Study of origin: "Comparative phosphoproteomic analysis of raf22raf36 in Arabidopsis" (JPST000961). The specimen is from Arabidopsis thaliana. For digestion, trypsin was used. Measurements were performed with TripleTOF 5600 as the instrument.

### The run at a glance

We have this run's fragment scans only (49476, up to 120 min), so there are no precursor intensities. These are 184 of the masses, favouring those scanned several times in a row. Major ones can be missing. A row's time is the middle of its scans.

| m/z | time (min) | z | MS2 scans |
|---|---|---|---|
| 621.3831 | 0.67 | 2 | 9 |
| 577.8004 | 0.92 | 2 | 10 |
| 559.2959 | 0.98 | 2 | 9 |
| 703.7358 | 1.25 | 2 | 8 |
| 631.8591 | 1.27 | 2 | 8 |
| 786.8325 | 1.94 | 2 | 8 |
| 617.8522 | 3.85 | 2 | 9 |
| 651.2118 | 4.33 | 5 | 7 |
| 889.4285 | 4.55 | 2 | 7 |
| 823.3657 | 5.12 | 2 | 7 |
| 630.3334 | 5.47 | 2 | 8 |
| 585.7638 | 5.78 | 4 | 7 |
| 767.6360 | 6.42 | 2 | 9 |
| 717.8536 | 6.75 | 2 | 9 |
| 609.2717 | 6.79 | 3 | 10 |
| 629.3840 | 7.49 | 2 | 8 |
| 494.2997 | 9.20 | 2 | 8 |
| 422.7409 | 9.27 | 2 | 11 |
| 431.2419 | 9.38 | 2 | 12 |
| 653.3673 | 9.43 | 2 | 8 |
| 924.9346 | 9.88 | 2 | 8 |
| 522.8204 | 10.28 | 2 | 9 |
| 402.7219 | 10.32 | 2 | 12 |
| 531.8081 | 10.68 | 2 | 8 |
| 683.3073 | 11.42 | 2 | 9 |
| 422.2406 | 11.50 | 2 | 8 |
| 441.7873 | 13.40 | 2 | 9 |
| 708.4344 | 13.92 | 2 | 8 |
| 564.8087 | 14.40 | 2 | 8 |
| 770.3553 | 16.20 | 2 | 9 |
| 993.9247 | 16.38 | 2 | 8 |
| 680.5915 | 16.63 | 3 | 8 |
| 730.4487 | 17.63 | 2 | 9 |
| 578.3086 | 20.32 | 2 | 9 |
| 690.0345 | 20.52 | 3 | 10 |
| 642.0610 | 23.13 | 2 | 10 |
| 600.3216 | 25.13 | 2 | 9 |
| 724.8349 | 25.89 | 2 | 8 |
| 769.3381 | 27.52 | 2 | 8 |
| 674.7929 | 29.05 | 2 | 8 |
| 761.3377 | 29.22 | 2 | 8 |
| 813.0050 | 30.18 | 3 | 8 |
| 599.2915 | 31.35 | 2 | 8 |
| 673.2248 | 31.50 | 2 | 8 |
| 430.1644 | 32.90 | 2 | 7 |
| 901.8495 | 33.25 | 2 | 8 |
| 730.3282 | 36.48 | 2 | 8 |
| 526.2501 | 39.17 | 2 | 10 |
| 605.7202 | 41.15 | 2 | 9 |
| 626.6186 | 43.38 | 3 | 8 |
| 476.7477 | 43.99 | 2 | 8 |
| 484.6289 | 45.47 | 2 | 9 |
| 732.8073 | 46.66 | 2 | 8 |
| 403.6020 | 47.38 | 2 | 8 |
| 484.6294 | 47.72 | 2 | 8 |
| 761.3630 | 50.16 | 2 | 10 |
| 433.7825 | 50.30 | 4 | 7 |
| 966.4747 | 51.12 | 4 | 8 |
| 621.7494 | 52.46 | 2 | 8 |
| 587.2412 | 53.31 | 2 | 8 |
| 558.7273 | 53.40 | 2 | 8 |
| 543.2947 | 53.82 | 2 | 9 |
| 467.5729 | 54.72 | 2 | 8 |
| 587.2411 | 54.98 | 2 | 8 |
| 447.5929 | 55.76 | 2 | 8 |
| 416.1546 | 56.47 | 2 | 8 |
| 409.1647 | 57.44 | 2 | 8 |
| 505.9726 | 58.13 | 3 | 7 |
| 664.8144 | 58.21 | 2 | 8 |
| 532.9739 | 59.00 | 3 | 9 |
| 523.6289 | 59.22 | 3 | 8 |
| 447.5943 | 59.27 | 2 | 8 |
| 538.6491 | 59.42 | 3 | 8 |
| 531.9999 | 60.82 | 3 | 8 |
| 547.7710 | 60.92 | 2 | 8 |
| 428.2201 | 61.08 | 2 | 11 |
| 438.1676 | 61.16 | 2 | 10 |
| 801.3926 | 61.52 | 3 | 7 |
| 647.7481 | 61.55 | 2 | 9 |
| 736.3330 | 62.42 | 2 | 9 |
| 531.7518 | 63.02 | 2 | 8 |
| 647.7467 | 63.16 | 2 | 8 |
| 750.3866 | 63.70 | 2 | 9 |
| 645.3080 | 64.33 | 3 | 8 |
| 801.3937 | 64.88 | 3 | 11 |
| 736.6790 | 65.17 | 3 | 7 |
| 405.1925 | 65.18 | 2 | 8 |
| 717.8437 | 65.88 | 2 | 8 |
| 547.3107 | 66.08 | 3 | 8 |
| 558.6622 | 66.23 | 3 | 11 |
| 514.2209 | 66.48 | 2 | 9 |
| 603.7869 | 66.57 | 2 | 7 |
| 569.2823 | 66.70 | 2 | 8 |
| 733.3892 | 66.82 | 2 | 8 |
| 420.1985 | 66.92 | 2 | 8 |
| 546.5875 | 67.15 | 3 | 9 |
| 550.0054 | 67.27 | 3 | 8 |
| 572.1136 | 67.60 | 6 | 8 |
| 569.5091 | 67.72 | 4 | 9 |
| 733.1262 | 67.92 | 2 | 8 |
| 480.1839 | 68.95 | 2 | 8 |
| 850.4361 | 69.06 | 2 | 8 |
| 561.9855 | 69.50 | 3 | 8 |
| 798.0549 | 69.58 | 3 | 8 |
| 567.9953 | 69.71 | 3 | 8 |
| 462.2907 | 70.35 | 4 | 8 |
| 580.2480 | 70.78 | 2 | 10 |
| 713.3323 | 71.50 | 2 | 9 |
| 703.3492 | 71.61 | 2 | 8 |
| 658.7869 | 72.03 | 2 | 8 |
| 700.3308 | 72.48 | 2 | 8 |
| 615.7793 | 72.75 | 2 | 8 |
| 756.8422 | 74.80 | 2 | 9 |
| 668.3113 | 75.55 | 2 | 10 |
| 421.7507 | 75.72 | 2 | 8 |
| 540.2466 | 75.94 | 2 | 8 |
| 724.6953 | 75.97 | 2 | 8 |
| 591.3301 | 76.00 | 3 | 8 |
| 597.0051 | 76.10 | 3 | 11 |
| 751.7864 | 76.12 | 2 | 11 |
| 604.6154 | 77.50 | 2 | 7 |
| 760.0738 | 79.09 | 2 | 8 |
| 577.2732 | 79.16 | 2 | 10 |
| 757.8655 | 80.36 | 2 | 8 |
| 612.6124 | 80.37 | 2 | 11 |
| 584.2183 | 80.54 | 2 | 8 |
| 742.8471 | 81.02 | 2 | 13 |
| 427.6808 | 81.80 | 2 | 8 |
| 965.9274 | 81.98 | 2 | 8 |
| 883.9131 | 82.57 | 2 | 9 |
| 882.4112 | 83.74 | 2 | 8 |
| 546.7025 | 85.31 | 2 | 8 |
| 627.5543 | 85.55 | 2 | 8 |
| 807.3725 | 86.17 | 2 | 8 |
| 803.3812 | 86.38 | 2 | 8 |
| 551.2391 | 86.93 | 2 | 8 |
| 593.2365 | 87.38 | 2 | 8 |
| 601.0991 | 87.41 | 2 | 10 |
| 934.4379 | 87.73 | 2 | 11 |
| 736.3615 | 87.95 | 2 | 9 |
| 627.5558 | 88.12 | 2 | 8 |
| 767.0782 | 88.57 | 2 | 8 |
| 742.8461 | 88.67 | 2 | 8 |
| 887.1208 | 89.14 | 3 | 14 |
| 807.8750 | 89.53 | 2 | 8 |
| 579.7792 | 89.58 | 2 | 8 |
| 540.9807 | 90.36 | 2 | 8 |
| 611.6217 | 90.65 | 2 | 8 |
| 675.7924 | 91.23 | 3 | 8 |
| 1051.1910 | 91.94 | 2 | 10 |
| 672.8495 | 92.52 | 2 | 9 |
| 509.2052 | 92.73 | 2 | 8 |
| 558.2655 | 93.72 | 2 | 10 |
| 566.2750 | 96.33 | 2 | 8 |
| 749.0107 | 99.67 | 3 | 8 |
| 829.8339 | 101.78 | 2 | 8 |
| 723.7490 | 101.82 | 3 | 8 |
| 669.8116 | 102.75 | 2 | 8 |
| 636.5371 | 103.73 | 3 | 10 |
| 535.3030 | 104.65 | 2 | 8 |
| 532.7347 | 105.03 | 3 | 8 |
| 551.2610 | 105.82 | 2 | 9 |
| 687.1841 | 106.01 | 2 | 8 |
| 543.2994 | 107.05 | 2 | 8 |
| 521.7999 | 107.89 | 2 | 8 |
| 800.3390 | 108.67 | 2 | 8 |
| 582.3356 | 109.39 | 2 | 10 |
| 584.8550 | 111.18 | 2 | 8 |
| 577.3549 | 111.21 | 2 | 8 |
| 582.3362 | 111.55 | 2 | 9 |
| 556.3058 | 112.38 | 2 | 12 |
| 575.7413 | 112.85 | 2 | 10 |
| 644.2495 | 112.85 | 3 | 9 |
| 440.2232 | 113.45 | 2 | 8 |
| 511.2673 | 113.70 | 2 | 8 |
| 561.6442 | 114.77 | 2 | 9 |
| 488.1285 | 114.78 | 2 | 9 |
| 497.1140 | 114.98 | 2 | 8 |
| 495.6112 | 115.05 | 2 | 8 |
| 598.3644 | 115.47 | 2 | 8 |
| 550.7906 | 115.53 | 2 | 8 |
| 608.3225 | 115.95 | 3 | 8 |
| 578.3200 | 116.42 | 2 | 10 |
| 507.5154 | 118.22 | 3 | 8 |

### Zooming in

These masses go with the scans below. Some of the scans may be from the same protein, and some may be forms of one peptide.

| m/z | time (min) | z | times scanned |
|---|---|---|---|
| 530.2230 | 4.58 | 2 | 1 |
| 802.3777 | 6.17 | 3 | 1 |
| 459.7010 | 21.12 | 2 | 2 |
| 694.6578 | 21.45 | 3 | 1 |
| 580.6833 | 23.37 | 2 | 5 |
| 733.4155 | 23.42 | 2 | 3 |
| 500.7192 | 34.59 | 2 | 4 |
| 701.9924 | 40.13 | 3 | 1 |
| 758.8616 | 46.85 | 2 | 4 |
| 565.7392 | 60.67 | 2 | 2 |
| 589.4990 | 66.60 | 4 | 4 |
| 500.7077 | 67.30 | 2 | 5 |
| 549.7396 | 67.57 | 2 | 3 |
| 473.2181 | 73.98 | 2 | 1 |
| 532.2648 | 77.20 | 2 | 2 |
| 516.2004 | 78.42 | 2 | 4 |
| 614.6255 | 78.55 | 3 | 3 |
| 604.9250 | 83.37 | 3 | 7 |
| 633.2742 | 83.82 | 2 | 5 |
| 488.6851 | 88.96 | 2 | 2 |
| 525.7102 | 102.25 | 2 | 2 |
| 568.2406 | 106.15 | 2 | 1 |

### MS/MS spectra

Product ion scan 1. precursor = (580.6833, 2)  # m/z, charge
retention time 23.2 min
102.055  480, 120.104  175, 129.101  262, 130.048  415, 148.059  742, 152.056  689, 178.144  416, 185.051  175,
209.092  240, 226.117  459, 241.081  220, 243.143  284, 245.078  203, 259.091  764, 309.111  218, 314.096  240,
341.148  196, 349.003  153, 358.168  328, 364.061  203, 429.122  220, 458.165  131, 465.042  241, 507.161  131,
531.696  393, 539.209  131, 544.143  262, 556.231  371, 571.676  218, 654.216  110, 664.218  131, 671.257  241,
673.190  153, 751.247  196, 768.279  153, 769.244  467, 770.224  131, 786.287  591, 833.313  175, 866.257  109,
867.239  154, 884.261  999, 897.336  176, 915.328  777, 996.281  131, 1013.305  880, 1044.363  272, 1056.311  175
Peptide candidates:
* NKDS(+79.97)EDDEE (almost certain, 99%)
From: H/ACA ribonucleoprotein complex subunit 4 (CBF5, Q9LD90)
Fragment annotation:
102.055 → immonium E
130.048 → y1-H2O
148.059 → y1
226.117 → b2-NH3
243.143 → b2
245.078 → int(ED)
259.091 → y2-H2O
341.148 → b3-NH3
358.168 → b3
458.165 → b8-H3PO4 2+
507.161 → y4
531.696 → p-H3PO4 2+
556.231 → b5-H3PO4
571.676 → p-H2O 2+
654.216 → b5
671.257 → b6-H3PO4
769.244 → b6
786.287 → b7-H3PO4
866.257 → b7-H2O
867.239 → b7-NH3
884.261 → b7
915.328 → b8-H3PO4
996.281 → b8-NH3
1013.305 → b8

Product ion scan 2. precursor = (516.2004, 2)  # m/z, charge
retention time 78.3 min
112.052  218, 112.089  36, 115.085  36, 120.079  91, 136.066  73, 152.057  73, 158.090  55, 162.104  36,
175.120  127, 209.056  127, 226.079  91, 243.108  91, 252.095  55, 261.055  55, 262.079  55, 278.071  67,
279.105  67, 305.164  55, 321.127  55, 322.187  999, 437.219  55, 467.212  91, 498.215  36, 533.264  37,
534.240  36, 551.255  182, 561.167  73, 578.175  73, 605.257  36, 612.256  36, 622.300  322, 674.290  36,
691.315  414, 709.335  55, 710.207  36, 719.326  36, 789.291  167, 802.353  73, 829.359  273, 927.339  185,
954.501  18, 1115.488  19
Peptide candidates:
* NQS(+79.97)ANDFR (almost certain, 99%)
From: Probable ADP-ribosylation factor GTPase-activating protein AGD6 (AGD6, Q9M354)
Fragment annotation:
120.079 → immonium F
158.090 → y1-NH3
175.120 → y1
226.079 → b2-NH3
243.108 → b2
305.164 → y2-NH3
322.187 → y2
437.219 → y3
467.212 → p-H3PO4 2+
534.240 → y4-NH3
551.255 → y4
605.257 → y5-NH3
622.300 → y5
691.315 → y6-H3PO4
710.207 → b6
789.291 → y6

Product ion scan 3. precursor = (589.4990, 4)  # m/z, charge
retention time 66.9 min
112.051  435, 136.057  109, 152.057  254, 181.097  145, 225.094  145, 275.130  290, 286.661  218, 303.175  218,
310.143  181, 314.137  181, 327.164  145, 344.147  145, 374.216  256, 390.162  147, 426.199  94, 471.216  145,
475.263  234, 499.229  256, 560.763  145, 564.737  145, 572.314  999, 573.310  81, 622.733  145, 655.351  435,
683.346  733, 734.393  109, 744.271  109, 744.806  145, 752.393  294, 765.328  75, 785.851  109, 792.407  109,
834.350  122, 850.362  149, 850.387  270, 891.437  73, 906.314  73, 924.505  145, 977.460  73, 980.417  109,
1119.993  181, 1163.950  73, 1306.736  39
Peptide candidates:
* HSHHHSSST(+79.97)PSAATPT(+79.97)PTAGAR (less likely, 25%)
* HSHHHS(+79.97)SSTPSAATPT(+79.97)PTAGAR (less likely, 10%)
* HSHHHSSS(+79.97)TPSAATPT(+79.97)PTAGAR (less likely, 10%)
* HS(+79.97)HHHSSSTPSAATPT(+79.97)PTAGAR (less likely, 10%)
The site of the modification is ambiguous.
From: Universal stress protein PHOS34 (PHOS34, Q8L4N1), if the peptide is right
Fragment annotation, assuming the first:
286.661 → y6 2+
303.175 → y3
344.147 → b3-H2O
374.216 → y4
475.263 → y5
572.314 → y6
622.733 → b11-H2O 2+
655.351 → y7-H3PO4
752.393 → y8-H3PO4
850.387 → y8
924.505 → y10-H3PO4
980.417 → b9-H3PO4

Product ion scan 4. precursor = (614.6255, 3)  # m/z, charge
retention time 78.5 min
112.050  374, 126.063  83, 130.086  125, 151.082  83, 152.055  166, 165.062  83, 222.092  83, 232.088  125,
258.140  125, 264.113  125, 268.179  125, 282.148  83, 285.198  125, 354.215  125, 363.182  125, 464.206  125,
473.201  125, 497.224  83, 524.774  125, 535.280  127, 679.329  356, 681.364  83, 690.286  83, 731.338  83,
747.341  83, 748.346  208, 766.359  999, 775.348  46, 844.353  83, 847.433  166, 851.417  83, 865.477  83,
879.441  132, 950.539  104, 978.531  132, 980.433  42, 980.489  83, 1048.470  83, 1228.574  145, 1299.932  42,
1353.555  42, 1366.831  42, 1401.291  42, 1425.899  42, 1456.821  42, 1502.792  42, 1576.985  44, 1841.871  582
Peptide candidates:
* RKS(+79.97)PPESTLSGSATSEK (highly likely, 95%)
From: TFIIS central domain-containing protein (C24_LOCUS23187, A0A5S9Y7Q1)
Fragment annotation:
130.086 → y1-NH3
258.140 → y2-H2O
268.179 → b2-NH3
285.198 → b2
363.182 → y3
535.280 → y5
679.329 → y7
731.338 → b14-H2O 2+
748.346 → y8-H2O
766.359 → y8
775.348 → b6
879.441 → y9
978.531 → b9-H3PO4
980.489 → y10
1841.871 → p

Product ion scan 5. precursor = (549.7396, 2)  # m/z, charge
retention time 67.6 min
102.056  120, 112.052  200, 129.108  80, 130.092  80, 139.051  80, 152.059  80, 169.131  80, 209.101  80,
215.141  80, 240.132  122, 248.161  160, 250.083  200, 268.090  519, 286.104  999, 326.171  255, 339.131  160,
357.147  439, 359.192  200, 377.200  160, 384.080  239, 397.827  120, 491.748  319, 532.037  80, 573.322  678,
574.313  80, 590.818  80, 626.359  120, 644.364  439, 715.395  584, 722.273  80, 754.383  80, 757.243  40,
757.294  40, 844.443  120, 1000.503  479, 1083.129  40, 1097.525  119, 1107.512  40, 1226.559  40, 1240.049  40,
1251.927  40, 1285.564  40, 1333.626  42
Peptide candidates:
* S(+79.97)SEAAPVETK (about even, 60%)
* SS(+79.97)EAAPVETK (less likely, 35%)
The site of the modification is ambiguous.
From: Patellin-1 (PATL1, Q56WK6)
Fragment annotation, assuming the first:
102.056 → immonium E
240.132 → int(AAP)
248.161 → y2
286.104 → b3-H3PO4
326.171 → int(PVE)
357.147 → b4-H3PO4
359.192 → y3-H2O
377.200 → y3
384.080 → b3
573.322 → y5
626.359 → y6-H2O
644.364 → y6
715.395 → y7
722.273 → b7
844.443 → y8

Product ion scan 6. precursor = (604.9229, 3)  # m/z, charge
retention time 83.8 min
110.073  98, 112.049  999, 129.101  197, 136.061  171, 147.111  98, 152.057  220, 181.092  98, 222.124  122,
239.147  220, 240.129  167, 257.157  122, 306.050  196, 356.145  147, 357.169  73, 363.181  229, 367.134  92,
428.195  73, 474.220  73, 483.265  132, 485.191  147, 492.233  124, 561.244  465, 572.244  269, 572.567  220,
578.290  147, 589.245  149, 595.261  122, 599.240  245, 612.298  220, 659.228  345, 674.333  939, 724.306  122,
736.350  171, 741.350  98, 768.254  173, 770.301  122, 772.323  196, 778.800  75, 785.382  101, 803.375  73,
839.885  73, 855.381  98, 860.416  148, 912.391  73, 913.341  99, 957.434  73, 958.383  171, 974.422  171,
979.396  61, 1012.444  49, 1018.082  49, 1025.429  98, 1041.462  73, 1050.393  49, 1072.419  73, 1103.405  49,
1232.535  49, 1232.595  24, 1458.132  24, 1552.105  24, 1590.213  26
Peptide candidates:
* KQPEEENGELS(+79.97)ESEK (highly likely, 90%)
* KQPEEENGELSES(+79.97)EK (less likely, 10%)
The site of the modification is ambiguous.
From: WEB family protein At5g16730, chloroplastic (At5g16730, Q9LFE4)
Fragment annotation, assuming the first:
129.101 → y1-H2O
147.111 → y1
239.147 → b2-H2O
257.157 → b2
356.145 → int(PEE)
363.181 → y3
428.195 → b7 2+
474.220 → y4-H2O
483.265 → b4
485.191 → int(PEEE)
492.233 → y4
561.244 → y5-H3PO4
595.261 → b5-NH3
599.240 → p-NH3 3+
612.298 → b5
659.228 → y5
674.333 → y6-H3PO4
724.306 → b6-NH3
741.350 → b6
770.301 → y13-NH3 2+
772.323 → y6
778.800 → y13 2+
803.375 → y7-H3PO4
855.381 → b7
860.416 → y8-H3PO4
912.391 → b8
958.383 → y8
1041.462 → b9
1072.419 → y9
1232.535 → y11-H3PO4

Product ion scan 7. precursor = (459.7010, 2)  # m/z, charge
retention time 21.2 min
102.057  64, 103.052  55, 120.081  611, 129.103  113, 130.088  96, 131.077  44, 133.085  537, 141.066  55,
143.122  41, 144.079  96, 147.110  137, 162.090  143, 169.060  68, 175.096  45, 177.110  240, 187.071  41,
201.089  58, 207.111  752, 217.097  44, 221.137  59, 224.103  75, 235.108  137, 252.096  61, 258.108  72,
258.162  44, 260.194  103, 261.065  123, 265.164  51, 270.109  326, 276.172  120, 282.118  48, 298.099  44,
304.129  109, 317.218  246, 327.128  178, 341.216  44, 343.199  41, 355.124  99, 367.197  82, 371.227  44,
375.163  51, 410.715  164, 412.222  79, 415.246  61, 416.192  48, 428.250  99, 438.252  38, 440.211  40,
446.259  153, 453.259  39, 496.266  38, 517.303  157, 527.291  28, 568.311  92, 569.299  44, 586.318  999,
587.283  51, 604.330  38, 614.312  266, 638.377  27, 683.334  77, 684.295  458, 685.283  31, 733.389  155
Peptide candidates:
* SFS(+79.97)AEGLK (almost certain, 99%)
From: Probable protein phosphatase 2C 22 (At2g25620, Q9SLA1)
Fragment annotation:
120.081 → immonium F
129.103 → y1-H2O
130.088 → y1-NH3
147.110 → y1
169.060 → int(EG-H2O)
187.071 → int(EG)
207.111 → a2
217.097 → b2-H2O
235.108 → b2
258.108 → int(AEG)
260.194 → y2
304.129 → b3-H3PO4
317.218 → y3
367.197 → y7-H3PO4 2+
375.163 → b4-H3PO4
410.715 → p-H3PO4 2+
416.192 → y7 2+
428.250 → y4-H2O
446.259 → y4
517.303 → y5
586.318 → y6-H3PO4
684.295 → y6
733.389 → y7-H3PO4

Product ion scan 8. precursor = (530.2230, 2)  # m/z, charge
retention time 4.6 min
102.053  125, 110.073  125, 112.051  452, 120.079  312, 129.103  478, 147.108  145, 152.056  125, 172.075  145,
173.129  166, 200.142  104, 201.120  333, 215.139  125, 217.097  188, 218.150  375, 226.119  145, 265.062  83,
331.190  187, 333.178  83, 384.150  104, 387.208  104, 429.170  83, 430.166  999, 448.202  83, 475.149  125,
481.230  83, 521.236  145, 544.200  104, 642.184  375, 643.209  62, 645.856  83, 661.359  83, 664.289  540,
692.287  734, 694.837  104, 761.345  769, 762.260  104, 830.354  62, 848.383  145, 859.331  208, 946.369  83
Peptide candidates:
* ISPS(+79.97)FDDAK (almost certain, 99%)
From: Ypt/Rab-GAP domain of gyp1p superfamily protein (At3g55020, F4JF82)
Fragment annotation:
120.079 → immonium F
129.103 → y1-H2O
173.129 → a2
201.120 → b2
218.150 → y2
333.178 → y3
430.166 → y7 2+
448.202 → y4
481.230 → p-H3PO4 2+
642.184 → int(PS(+79.97)FDD)
664.289 → y6-H3PO4
761.345 → y7-H3PO4
762.260 → y6
848.383 → y8-H3PO4
859.331 → y7
946.369 → y8

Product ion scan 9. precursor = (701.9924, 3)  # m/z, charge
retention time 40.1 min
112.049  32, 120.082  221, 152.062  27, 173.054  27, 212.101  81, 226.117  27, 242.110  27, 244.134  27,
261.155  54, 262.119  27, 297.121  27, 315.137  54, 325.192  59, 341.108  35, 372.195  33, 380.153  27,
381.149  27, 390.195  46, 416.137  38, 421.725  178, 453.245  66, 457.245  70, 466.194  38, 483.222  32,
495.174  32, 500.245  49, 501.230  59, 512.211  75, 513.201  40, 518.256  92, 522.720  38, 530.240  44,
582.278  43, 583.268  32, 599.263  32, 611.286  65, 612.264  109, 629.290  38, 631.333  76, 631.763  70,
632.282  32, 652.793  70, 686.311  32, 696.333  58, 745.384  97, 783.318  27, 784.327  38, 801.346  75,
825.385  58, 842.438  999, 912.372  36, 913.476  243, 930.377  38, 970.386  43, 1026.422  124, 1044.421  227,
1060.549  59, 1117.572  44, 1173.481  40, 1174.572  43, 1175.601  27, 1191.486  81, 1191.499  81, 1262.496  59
Peptide candidates:
* QDATNVGDEGGFAPNIQENK (almost certain, 99%)
From: Bifunctional enolase 2/transcriptional activator (ENO2, P25696)
Fragment annotation:
120.082 → immonium F
173.054 → int(GD)
212.101 → int(PN)
244.134 → y2-NH3
261.155 → y2
262.119 → int(GGF)
297.121 → b3-H2O
372.195 → y3-H2O
390.195 → y3
421.725 → y7 2+
453.245 → int(PNIQ)
457.245 → y8 2+
500.245 → y4-H2O
501.230 → y4-NH3
512.211 → b5-H2O
513.201 → b5-NH3
518.256 → y4
611.286 → b6-H2O
612.264 → b6-NH3
629.290 → b6
631.333 → y5
686.311 → b7
696.333 → int(PNIQEN)
745.384 → y6
783.318 → b8-H2O
801.346 → b8
842.438 → y7
912.372 → b9-H2O
913.476 → y8
930.377 → b9
970.386 → b10-NH3
1026.422 → b11-H2O
1044.421 → b11
1060.549 → y9
1117.572 → y10
1173.481 → b12-H2O
1174.572 → y11
1191.486 → b12

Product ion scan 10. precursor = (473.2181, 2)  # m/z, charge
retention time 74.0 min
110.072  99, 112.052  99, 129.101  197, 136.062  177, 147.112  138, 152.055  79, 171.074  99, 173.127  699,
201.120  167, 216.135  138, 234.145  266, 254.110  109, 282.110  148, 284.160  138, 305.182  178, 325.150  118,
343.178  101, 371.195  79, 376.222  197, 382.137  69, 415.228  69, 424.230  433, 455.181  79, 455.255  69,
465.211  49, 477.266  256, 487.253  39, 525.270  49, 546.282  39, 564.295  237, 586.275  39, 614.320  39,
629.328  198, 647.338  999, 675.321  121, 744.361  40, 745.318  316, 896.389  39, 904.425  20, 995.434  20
Peptide candidates:
* SLT(+79.97)STAASK (almost certain, 99%)
From: Uncharacterized protein At2g25800 (At2g25800, O82317)
Fragment annotation:
129.101 → y1-H2O
147.112 → y1
173.127 → a2
201.120 → b2
216.135 → y2-H2O
234.145 → y2
284.160 → b3-H3PO4
305.182 → y3
371.195 → b4-H3PO4
376.222 → y4
382.137 → b3
424.230 → p-H3PO4 2+
477.266 → y5
546.282 → y6-H2O
564.295 → y6
614.320 → b7-H3PO4
647.338 → y7-H3PO4
745.318 → y7

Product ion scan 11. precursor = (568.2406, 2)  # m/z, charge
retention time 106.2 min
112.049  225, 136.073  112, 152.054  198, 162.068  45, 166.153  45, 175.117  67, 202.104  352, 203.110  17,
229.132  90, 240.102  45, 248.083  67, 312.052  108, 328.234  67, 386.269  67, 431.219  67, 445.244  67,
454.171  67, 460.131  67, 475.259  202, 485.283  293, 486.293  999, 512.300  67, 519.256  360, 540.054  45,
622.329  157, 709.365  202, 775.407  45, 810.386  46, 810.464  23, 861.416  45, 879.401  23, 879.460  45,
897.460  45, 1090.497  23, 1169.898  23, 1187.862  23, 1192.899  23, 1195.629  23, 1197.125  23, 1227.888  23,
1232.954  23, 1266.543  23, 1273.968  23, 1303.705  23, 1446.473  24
Peptide candidates:
* SAS(+79.97)TSFTGAAR (about even, 50%)
* S(+79.97)ASTSFTGAAR (less likely, 25%)
* SAST(+79.97)SFTGAAR (less likely, 15%)
The site of the modification is ambiguous.
From: Plant UBX domain-containing protein 5 (PUX5, Q7Y175)
Fragment annotation, assuming the first:
175.117 → y1
229.132 → y2-NH3
475.259 → y5
519.256 → p-H3PO4 2+
622.329 → y6
709.365 → y7

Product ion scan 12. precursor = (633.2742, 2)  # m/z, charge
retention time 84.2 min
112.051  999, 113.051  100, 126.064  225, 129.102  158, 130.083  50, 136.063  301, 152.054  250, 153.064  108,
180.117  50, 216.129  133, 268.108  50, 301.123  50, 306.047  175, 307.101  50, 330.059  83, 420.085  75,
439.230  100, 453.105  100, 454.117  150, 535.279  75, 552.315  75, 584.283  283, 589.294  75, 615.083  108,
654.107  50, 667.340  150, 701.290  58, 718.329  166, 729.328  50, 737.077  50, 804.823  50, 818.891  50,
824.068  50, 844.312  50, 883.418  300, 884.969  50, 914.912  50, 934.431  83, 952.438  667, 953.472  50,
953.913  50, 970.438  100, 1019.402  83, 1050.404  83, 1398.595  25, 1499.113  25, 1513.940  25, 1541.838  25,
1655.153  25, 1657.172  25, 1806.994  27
Peptide candidates:
* SKS(+79.97)SEDIYTR (highly likely, 95%)
From: Probable ADP-ribosylation factor GTPase-activating protein AGD6 (AGD6, Q9M354)
Fragment annotation:
439.230 → y3
535.279 → y4-NH3
552.315 → y4
584.283 → p-H3PO4 2+
667.340 → y5
883.418 → y7
952.438 → y8-H3PO4
1050.404 → y8

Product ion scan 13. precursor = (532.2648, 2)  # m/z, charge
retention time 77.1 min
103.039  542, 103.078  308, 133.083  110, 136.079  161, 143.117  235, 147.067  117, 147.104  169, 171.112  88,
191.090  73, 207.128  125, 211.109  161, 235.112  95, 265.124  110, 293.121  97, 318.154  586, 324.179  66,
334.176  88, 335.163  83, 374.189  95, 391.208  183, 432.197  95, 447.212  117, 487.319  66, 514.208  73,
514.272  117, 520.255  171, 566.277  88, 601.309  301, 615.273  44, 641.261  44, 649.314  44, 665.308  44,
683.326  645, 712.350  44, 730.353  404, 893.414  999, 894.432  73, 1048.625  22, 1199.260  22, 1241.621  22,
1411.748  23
Peptide candidates: no confident match

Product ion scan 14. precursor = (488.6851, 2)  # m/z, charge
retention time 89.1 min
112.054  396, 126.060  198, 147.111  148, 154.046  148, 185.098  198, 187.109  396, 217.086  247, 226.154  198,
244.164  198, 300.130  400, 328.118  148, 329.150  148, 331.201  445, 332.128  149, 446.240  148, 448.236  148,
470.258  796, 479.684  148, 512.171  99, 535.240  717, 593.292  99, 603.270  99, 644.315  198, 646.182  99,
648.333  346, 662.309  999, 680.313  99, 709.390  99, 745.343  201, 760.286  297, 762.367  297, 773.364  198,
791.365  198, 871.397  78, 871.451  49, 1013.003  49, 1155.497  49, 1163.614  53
Peptide candidates:
* SES(+79.97)FDSPK (almost certain, 98%)
From: Protein unc-13 homolog (PATROL1, Q8RX56)
Fragment annotation:
147.111 → y1
217.086 → b2
226.154 → y2-H2O
244.164 → y2
331.201 → y3
479.684 → p-H2O 2+
593.292 → y5
646.182 → b5
662.309 → y6-H3PO4
760.286 → y6
791.365 → y7-H3PO4

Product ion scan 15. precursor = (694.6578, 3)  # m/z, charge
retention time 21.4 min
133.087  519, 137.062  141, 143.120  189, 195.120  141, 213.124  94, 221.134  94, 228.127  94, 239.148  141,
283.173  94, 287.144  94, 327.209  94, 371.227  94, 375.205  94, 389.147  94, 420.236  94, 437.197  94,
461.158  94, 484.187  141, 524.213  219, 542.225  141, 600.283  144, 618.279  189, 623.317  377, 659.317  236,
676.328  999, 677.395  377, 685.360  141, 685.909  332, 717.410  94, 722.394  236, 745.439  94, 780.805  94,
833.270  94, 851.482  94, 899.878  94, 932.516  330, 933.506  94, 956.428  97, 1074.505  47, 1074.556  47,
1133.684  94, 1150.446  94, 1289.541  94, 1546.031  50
Peptide candidates:
* GILDVC(+305.07)DEPLVSVDFR (less likely, 35%)
From: Glyceraldehyde-3-phosphate dehydrogenase GAPA1, chloroplastic (GAPA1, P25856) (or a close relative), if the peptide is right
Fragment annotation:
143.120 → a2
623.317 → y5
722.394 → y6
899.878 → y13 2+
932.516 → y8
956.428 → y14 2+
1150.446 → b8

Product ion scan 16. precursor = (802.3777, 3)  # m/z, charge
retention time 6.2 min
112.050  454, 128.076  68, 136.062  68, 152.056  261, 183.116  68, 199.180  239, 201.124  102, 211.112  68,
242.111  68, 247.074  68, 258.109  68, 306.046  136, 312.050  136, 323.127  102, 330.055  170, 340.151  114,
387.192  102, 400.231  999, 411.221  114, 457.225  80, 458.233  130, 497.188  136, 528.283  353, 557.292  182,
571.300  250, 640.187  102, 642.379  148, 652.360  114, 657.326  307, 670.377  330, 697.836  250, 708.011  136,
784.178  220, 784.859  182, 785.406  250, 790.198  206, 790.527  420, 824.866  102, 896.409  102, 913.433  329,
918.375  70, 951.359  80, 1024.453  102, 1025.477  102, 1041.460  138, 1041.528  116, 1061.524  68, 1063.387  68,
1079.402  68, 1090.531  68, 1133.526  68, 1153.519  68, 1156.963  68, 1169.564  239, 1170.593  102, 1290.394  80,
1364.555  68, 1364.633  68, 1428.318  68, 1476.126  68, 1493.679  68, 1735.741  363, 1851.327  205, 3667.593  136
Peptide candidates:
* LLSGEAVSSS(+79.97)PQQQQQEQPQR (more likely than not, 80%)
* LLSGEAVSS(+79.97)SPQQQQQEQPQR (less likely, 10%)
The site of the modification is ambiguous.
From: Plant UBX domain-containing protein 5 (PUX5, Q7Y175)
Fragment annotation, assuming the first:
199.180 → a2
201.124 → int(LS)
258.109 → int(QE)
400.231 → y3
457.225 → y7 2+
528.283 → y4
571.300 → b6
642.379 → a7
652.360 → b7-H2O
657.326 → y5
670.377 → b7
697.836 → y11 2+
824.866 → y13 2+
896.409 → y7-NH3
913.433 → y7
1041.528 → y8
1169.564 → y9
1364.633 → b13
1735.741 → y14

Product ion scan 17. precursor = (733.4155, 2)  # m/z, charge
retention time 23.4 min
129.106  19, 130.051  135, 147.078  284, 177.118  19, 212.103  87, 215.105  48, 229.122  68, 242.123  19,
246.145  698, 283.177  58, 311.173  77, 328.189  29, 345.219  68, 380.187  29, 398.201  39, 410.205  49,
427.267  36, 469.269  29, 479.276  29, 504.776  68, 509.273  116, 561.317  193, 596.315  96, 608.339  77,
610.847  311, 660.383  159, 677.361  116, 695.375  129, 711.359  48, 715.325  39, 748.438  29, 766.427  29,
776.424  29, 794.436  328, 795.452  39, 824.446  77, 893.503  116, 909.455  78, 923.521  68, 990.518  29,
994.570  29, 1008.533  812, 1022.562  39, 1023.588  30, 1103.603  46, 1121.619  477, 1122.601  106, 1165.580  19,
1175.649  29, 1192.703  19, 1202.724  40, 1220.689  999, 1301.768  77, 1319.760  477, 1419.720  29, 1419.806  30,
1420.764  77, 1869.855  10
Peptide candidates:
* VPTPNVSVVDLVVQ (highly likely, 90%)
* PVTPNVSVVDLVVQ (less likely, 10%)
The peaks leave doubt about the order of one residue pair.
From: Glyceraldehyde-3-phosphate dehydrogenase GAPA1, chloroplastic (GAPA1, P25856) (or a close relative)
Fragment annotation, assuming the first:
130.051 → y1-NH3
147.078 → y1
212.103 → int(PN)
215.105 → int(VD)
229.122 → y2-NH3
246.145 → y2
311.173 → int(PNV)
328.189 → y3-NH3
345.219 → y3
398.201 → int(PNVS)
410.205 → int(PTPN)
509.273 → b5
608.339 → b6
677.361 → b7-H2O
695.375 → b7
776.424 → b8-H2O
794.436 → b8
893.503 → b9
990.518 → b10-H2O
1008.533 → b10
1103.603 → b11-H2O
1121.619 → b11
1220.689 → b12
1301.768 → b13-H2O
1319.760 → b13

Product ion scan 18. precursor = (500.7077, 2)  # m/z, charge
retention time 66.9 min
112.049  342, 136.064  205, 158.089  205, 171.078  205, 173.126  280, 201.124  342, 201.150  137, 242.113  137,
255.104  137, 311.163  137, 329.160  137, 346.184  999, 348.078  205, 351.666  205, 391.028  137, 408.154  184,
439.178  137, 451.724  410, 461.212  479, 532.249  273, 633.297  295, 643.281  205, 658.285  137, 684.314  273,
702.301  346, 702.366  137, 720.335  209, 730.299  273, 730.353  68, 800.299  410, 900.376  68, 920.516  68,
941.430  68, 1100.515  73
Peptide candidates:
* SLS(+79.97)TADGNR (highly likely, 95%)
From: ABC transporter G family member 36 (ABCG36, Q9XIE2)
Fragment annotation:
201.124 → b2
329.160 → y3-NH3
346.184 → y3
351.666 → y7-H3PO4 2+
451.724 → p-H3PO4 2+
461.212 → y4
532.249 → y5
633.297 → y6
800.299 → y7

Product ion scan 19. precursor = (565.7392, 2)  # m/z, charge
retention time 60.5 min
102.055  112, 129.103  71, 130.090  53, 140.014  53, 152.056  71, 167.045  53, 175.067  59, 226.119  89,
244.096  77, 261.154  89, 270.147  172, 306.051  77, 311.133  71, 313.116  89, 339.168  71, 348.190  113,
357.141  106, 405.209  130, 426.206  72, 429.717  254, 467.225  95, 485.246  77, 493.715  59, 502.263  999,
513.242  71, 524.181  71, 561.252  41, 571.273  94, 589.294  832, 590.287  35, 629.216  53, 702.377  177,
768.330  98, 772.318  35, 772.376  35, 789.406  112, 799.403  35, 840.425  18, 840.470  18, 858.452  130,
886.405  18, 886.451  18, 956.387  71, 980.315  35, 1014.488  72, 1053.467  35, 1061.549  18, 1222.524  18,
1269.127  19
Peptide candidates:
* SSS(+79.97)SLSPGSNK (highly likely, 90%)
From: Uncharacterized protein At2g25800 (At2g25800, O82317)
Fragment annotation:
129.103 → y1-H2O
244.096 → b3-H3PO4
261.154 → y2
348.190 → y3
405.209 → y4
429.717 → y9-H3PO4 2+
502.263 → y5
524.181 → b5-H2O
589.294 → y6
629.216 → b6
702.377 → y7
772.376 → y8-NH3
789.406 → y8

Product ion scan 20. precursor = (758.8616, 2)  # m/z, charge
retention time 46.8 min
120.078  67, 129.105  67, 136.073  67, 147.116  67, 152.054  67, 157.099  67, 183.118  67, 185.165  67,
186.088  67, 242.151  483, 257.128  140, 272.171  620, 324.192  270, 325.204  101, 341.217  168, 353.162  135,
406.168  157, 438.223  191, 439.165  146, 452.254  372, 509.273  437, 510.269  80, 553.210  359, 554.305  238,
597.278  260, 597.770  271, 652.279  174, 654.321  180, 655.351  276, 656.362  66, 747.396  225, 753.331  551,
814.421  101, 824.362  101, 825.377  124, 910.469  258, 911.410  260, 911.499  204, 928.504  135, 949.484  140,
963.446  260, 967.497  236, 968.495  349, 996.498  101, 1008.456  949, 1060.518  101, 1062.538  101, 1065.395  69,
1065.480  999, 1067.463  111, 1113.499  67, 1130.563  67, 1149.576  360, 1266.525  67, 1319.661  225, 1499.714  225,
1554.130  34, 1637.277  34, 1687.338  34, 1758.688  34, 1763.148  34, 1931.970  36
Peptide candidates:
* (-17.03)-QVLQGPSATVNS(+79.97)PR (almost certain, 99%)
From: Eukaryotic translation initiation factor 4G (EIF4G, Q76E23)
Fragment annotation:
186.088 → int(QG)
242.151 → int(LQ)
272.171 → y2
324.192 → b3
341.217 → int(VLQ)
439.165 → y3
452.254 → b4
509.273 → b5
553.210 → y4
554.305 → y5-H3PO4
597.278 → y11 2+
652.279 → y5
655.351 → y6-H3PO4
753.331 → y6
824.362 → y7
910.469 → y9-H3PO4
911.410 → y8
967.497 → y10-H3PO4
1008.456 → y9
1065.480 → y10

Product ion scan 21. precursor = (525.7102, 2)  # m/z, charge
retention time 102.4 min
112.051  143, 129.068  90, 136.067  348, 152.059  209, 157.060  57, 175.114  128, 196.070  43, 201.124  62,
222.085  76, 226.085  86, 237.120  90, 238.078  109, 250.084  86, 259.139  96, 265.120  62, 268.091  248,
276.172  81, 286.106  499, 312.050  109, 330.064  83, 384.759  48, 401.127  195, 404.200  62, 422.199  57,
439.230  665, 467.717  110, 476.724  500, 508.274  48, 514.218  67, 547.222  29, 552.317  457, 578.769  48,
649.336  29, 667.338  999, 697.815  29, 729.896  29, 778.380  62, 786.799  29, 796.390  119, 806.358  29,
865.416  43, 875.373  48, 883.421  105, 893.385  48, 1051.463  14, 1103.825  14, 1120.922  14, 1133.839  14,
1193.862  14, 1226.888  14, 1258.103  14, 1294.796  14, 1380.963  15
Compared with scan 12, the neutral mass is about 215.13 Da lighter. Shared peaks include scan 12's y3, y4, y5 and y7.
Peptide candidates:
* S(+79.97)SEDIYTR (highly likely, 85%)
* SS(+79.97)EDIYTR (less likely, 15%)
The site of the modification is ambiguous.
From: Probable ADP-ribosylation factor GTPase-activating protein AGD6 (AGD6, Q9M354)
Fragment annotation, assuming the first:
157.060 → b2-H3PO4
259.139 → y2-NH3
265.120 → int(YT)
276.172 → y2
286.106 → b3-H3PO4
401.127 → b4-H3PO4
422.199 → y3-NH3
439.230 → y3
476.724 → p-H3PO4 2+
514.218 → b5-H3PO4
552.317 → y4
649.336 → y5-H2O
667.338 → y5
778.380 → y6-H2O
796.390 → y6
865.416 → y7-H2O
883.421 → y7

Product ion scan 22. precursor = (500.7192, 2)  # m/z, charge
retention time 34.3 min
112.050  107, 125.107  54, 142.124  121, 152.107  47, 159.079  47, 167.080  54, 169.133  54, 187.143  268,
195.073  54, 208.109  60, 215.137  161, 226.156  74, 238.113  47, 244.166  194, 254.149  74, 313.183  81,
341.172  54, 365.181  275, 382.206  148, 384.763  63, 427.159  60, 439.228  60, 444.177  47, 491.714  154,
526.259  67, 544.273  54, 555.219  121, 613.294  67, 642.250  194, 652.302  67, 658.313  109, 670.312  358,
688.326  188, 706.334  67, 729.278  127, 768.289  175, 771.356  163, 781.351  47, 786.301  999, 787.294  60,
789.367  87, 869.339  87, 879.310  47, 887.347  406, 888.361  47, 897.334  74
Peptide candidates:
* LTGSSGSS(+79.97)PK (highly likely, 95%)
From: Calmodulin-binding protein 60 B (CBP60B, Q9FKL6)
Fragment annotation:
187.143 → a2
215.137 → b2
226.156 → y2-H2O
244.166 → y2
254.149 → b3-H2O
313.183 → y3-H3PO4
444.177 → y9 2+
491.714 → p-H2O 2+
544.273 → y6-H3PO4
555.219 → y5
642.250 → y6
688.326 → y8-H3PO4
729.278 → y7
768.289 → y8-H2O
786.301 → y8
789.367 → y9-H3PO4
869.339 → y9-H2O
887.347 → y9

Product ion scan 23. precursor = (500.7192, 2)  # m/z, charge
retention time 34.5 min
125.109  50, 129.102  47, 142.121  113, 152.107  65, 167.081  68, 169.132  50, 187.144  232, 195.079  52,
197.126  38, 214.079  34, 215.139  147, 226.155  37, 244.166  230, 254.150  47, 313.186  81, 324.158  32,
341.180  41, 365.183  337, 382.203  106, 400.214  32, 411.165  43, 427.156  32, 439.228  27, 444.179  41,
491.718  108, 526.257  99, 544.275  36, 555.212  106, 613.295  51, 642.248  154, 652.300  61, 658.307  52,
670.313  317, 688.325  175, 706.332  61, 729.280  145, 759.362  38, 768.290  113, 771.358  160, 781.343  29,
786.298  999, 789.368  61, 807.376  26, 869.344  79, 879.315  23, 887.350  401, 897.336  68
The same precursor as scan 22 and at about the same time. Recurring here: scan 22's b2, y2, y5, y6, y7, y8, y9 and y9 2+.
Peptide candidates:
* LTGSSGSS(+79.97)PK (almost certain, 98%)
From: Calmodulin-binding protein 60 B (CBP60B, Q9FKL6)
Fragment annotation:
129.102 → y1-H2O
187.144 → a2
197.126 → b2-H2O
215.139 → b2
226.155 → y2-H2O
244.166 → y2
254.150 → b3-H2O
313.186 → y3-H3PO4
341.180 → b4-H2O
400.214 → y4-H3PO4
411.165 → y3
444.179 → y9 2+
491.718 → p-H2O 2+
544.275 → y6-H3PO4
555.212 → y5
642.248 → y6
688.325 → y8-H3PO4
729.280 → y7
768.290 → y8-H2O
786.298 → y8
789.368 → y9-H3PO4
869.344 → y9-H2O
887.350 → y9

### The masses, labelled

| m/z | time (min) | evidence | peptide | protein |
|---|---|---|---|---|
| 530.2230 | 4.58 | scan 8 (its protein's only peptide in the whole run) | ISPS(+79.97)FDDAK | Ypt/Rab-GAP domain of gyp1p superfamily protein (F4JF82) (rests on one peptide) |
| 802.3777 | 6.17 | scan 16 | LLSGEAVSSS(+79.97)PQQQQQEQPQR (site uncertain) | PUX5 |
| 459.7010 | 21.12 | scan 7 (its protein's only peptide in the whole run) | SFS(+79.97)AEGLK | At2g25620 (rests on one peptide) |
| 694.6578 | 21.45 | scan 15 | GILDVC(+305.07)DEPLVSVDFR (only a guess) | GAPA1 (or a close relative), if the peptide is right |
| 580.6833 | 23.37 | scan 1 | NKDS(+79.97)EDDEE | CBF5 |
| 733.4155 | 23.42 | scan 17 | VPTPNVSVVDLVVQ | GAPA1 (or a close relative) |
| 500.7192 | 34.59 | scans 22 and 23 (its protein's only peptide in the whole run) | LTGSSGSS(+79.97)PK | CBP60B (rests on one peptide) |
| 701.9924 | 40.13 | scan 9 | QDATNVGDEGGFAPNIQENK | ENO2 |
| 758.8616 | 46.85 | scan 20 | (-17.03)-QVLQGPSATVNS(+79.97)PR | EIF4G |
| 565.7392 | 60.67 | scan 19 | SSS(+79.97)SLSPGSNK | Uncharacterized protein At2g25800 (O82317) |
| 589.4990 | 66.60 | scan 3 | HSHHHSSST(+79.97)PSAATPT(+79.97)PTAGAR (only a guess) | PHOS34, if the peptide is right |
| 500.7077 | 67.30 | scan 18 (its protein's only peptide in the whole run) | SLS(+79.97)TADGNR | ABCG36 (rests on one peptide) |
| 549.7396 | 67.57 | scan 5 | S(+79.97)SEAAPVETK (site uncertain) | PATL1 |
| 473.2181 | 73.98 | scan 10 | SLT(+79.97)STAASK | Uncharacterized protein At2g25800 (O82317) |
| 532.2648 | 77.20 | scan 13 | unknown | - |
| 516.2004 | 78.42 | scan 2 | NQS(+79.97)ANDFR | AGD6 |
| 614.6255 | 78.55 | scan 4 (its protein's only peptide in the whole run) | RKS(+79.97)PPESTLSGSATSEK | TFIIS central domain-containing protein (A0A5S9Y7Q1) (rests on one peptide) |
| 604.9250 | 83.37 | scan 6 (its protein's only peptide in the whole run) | KQPEEENGELS(+79.97)ESEK (site uncertain) | At5g16730 (rests on one peptide) |
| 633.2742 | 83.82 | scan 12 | SKS(+79.97)SEDIYTR | AGD6 |
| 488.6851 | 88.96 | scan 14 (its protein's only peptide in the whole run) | SES(+79.97)FDSPK | PATROL1 (rests on one peptide) |
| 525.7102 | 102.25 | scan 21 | S(+79.97)SEDIYTR (site uncertain) | AGD6 |
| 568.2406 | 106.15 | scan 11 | SAS(+79.97)TSFTGAAR (site uncertain) | PUX5 |

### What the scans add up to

- Scans 2, 12 and 21: 3 peptides of Probable ADP-ribosylation factor GTPase-activating protein AGD6 (AGD6, Q9M354). These scans cover residues 167-174 and 186-195 of its 459 residues.
- Scans 10 and 19: 2 peptides of Uncharacterized protein At2g25800 (At2g25800, O82317). These scans cover residues 100-108 and 117-127 of its 993 residues.
- Scans 11 and 16: 2 peptides of Plant UBX domain-containing protein 5 (PUX5, Q7Y175). These scans cover residues 200-231 of its 421 residues.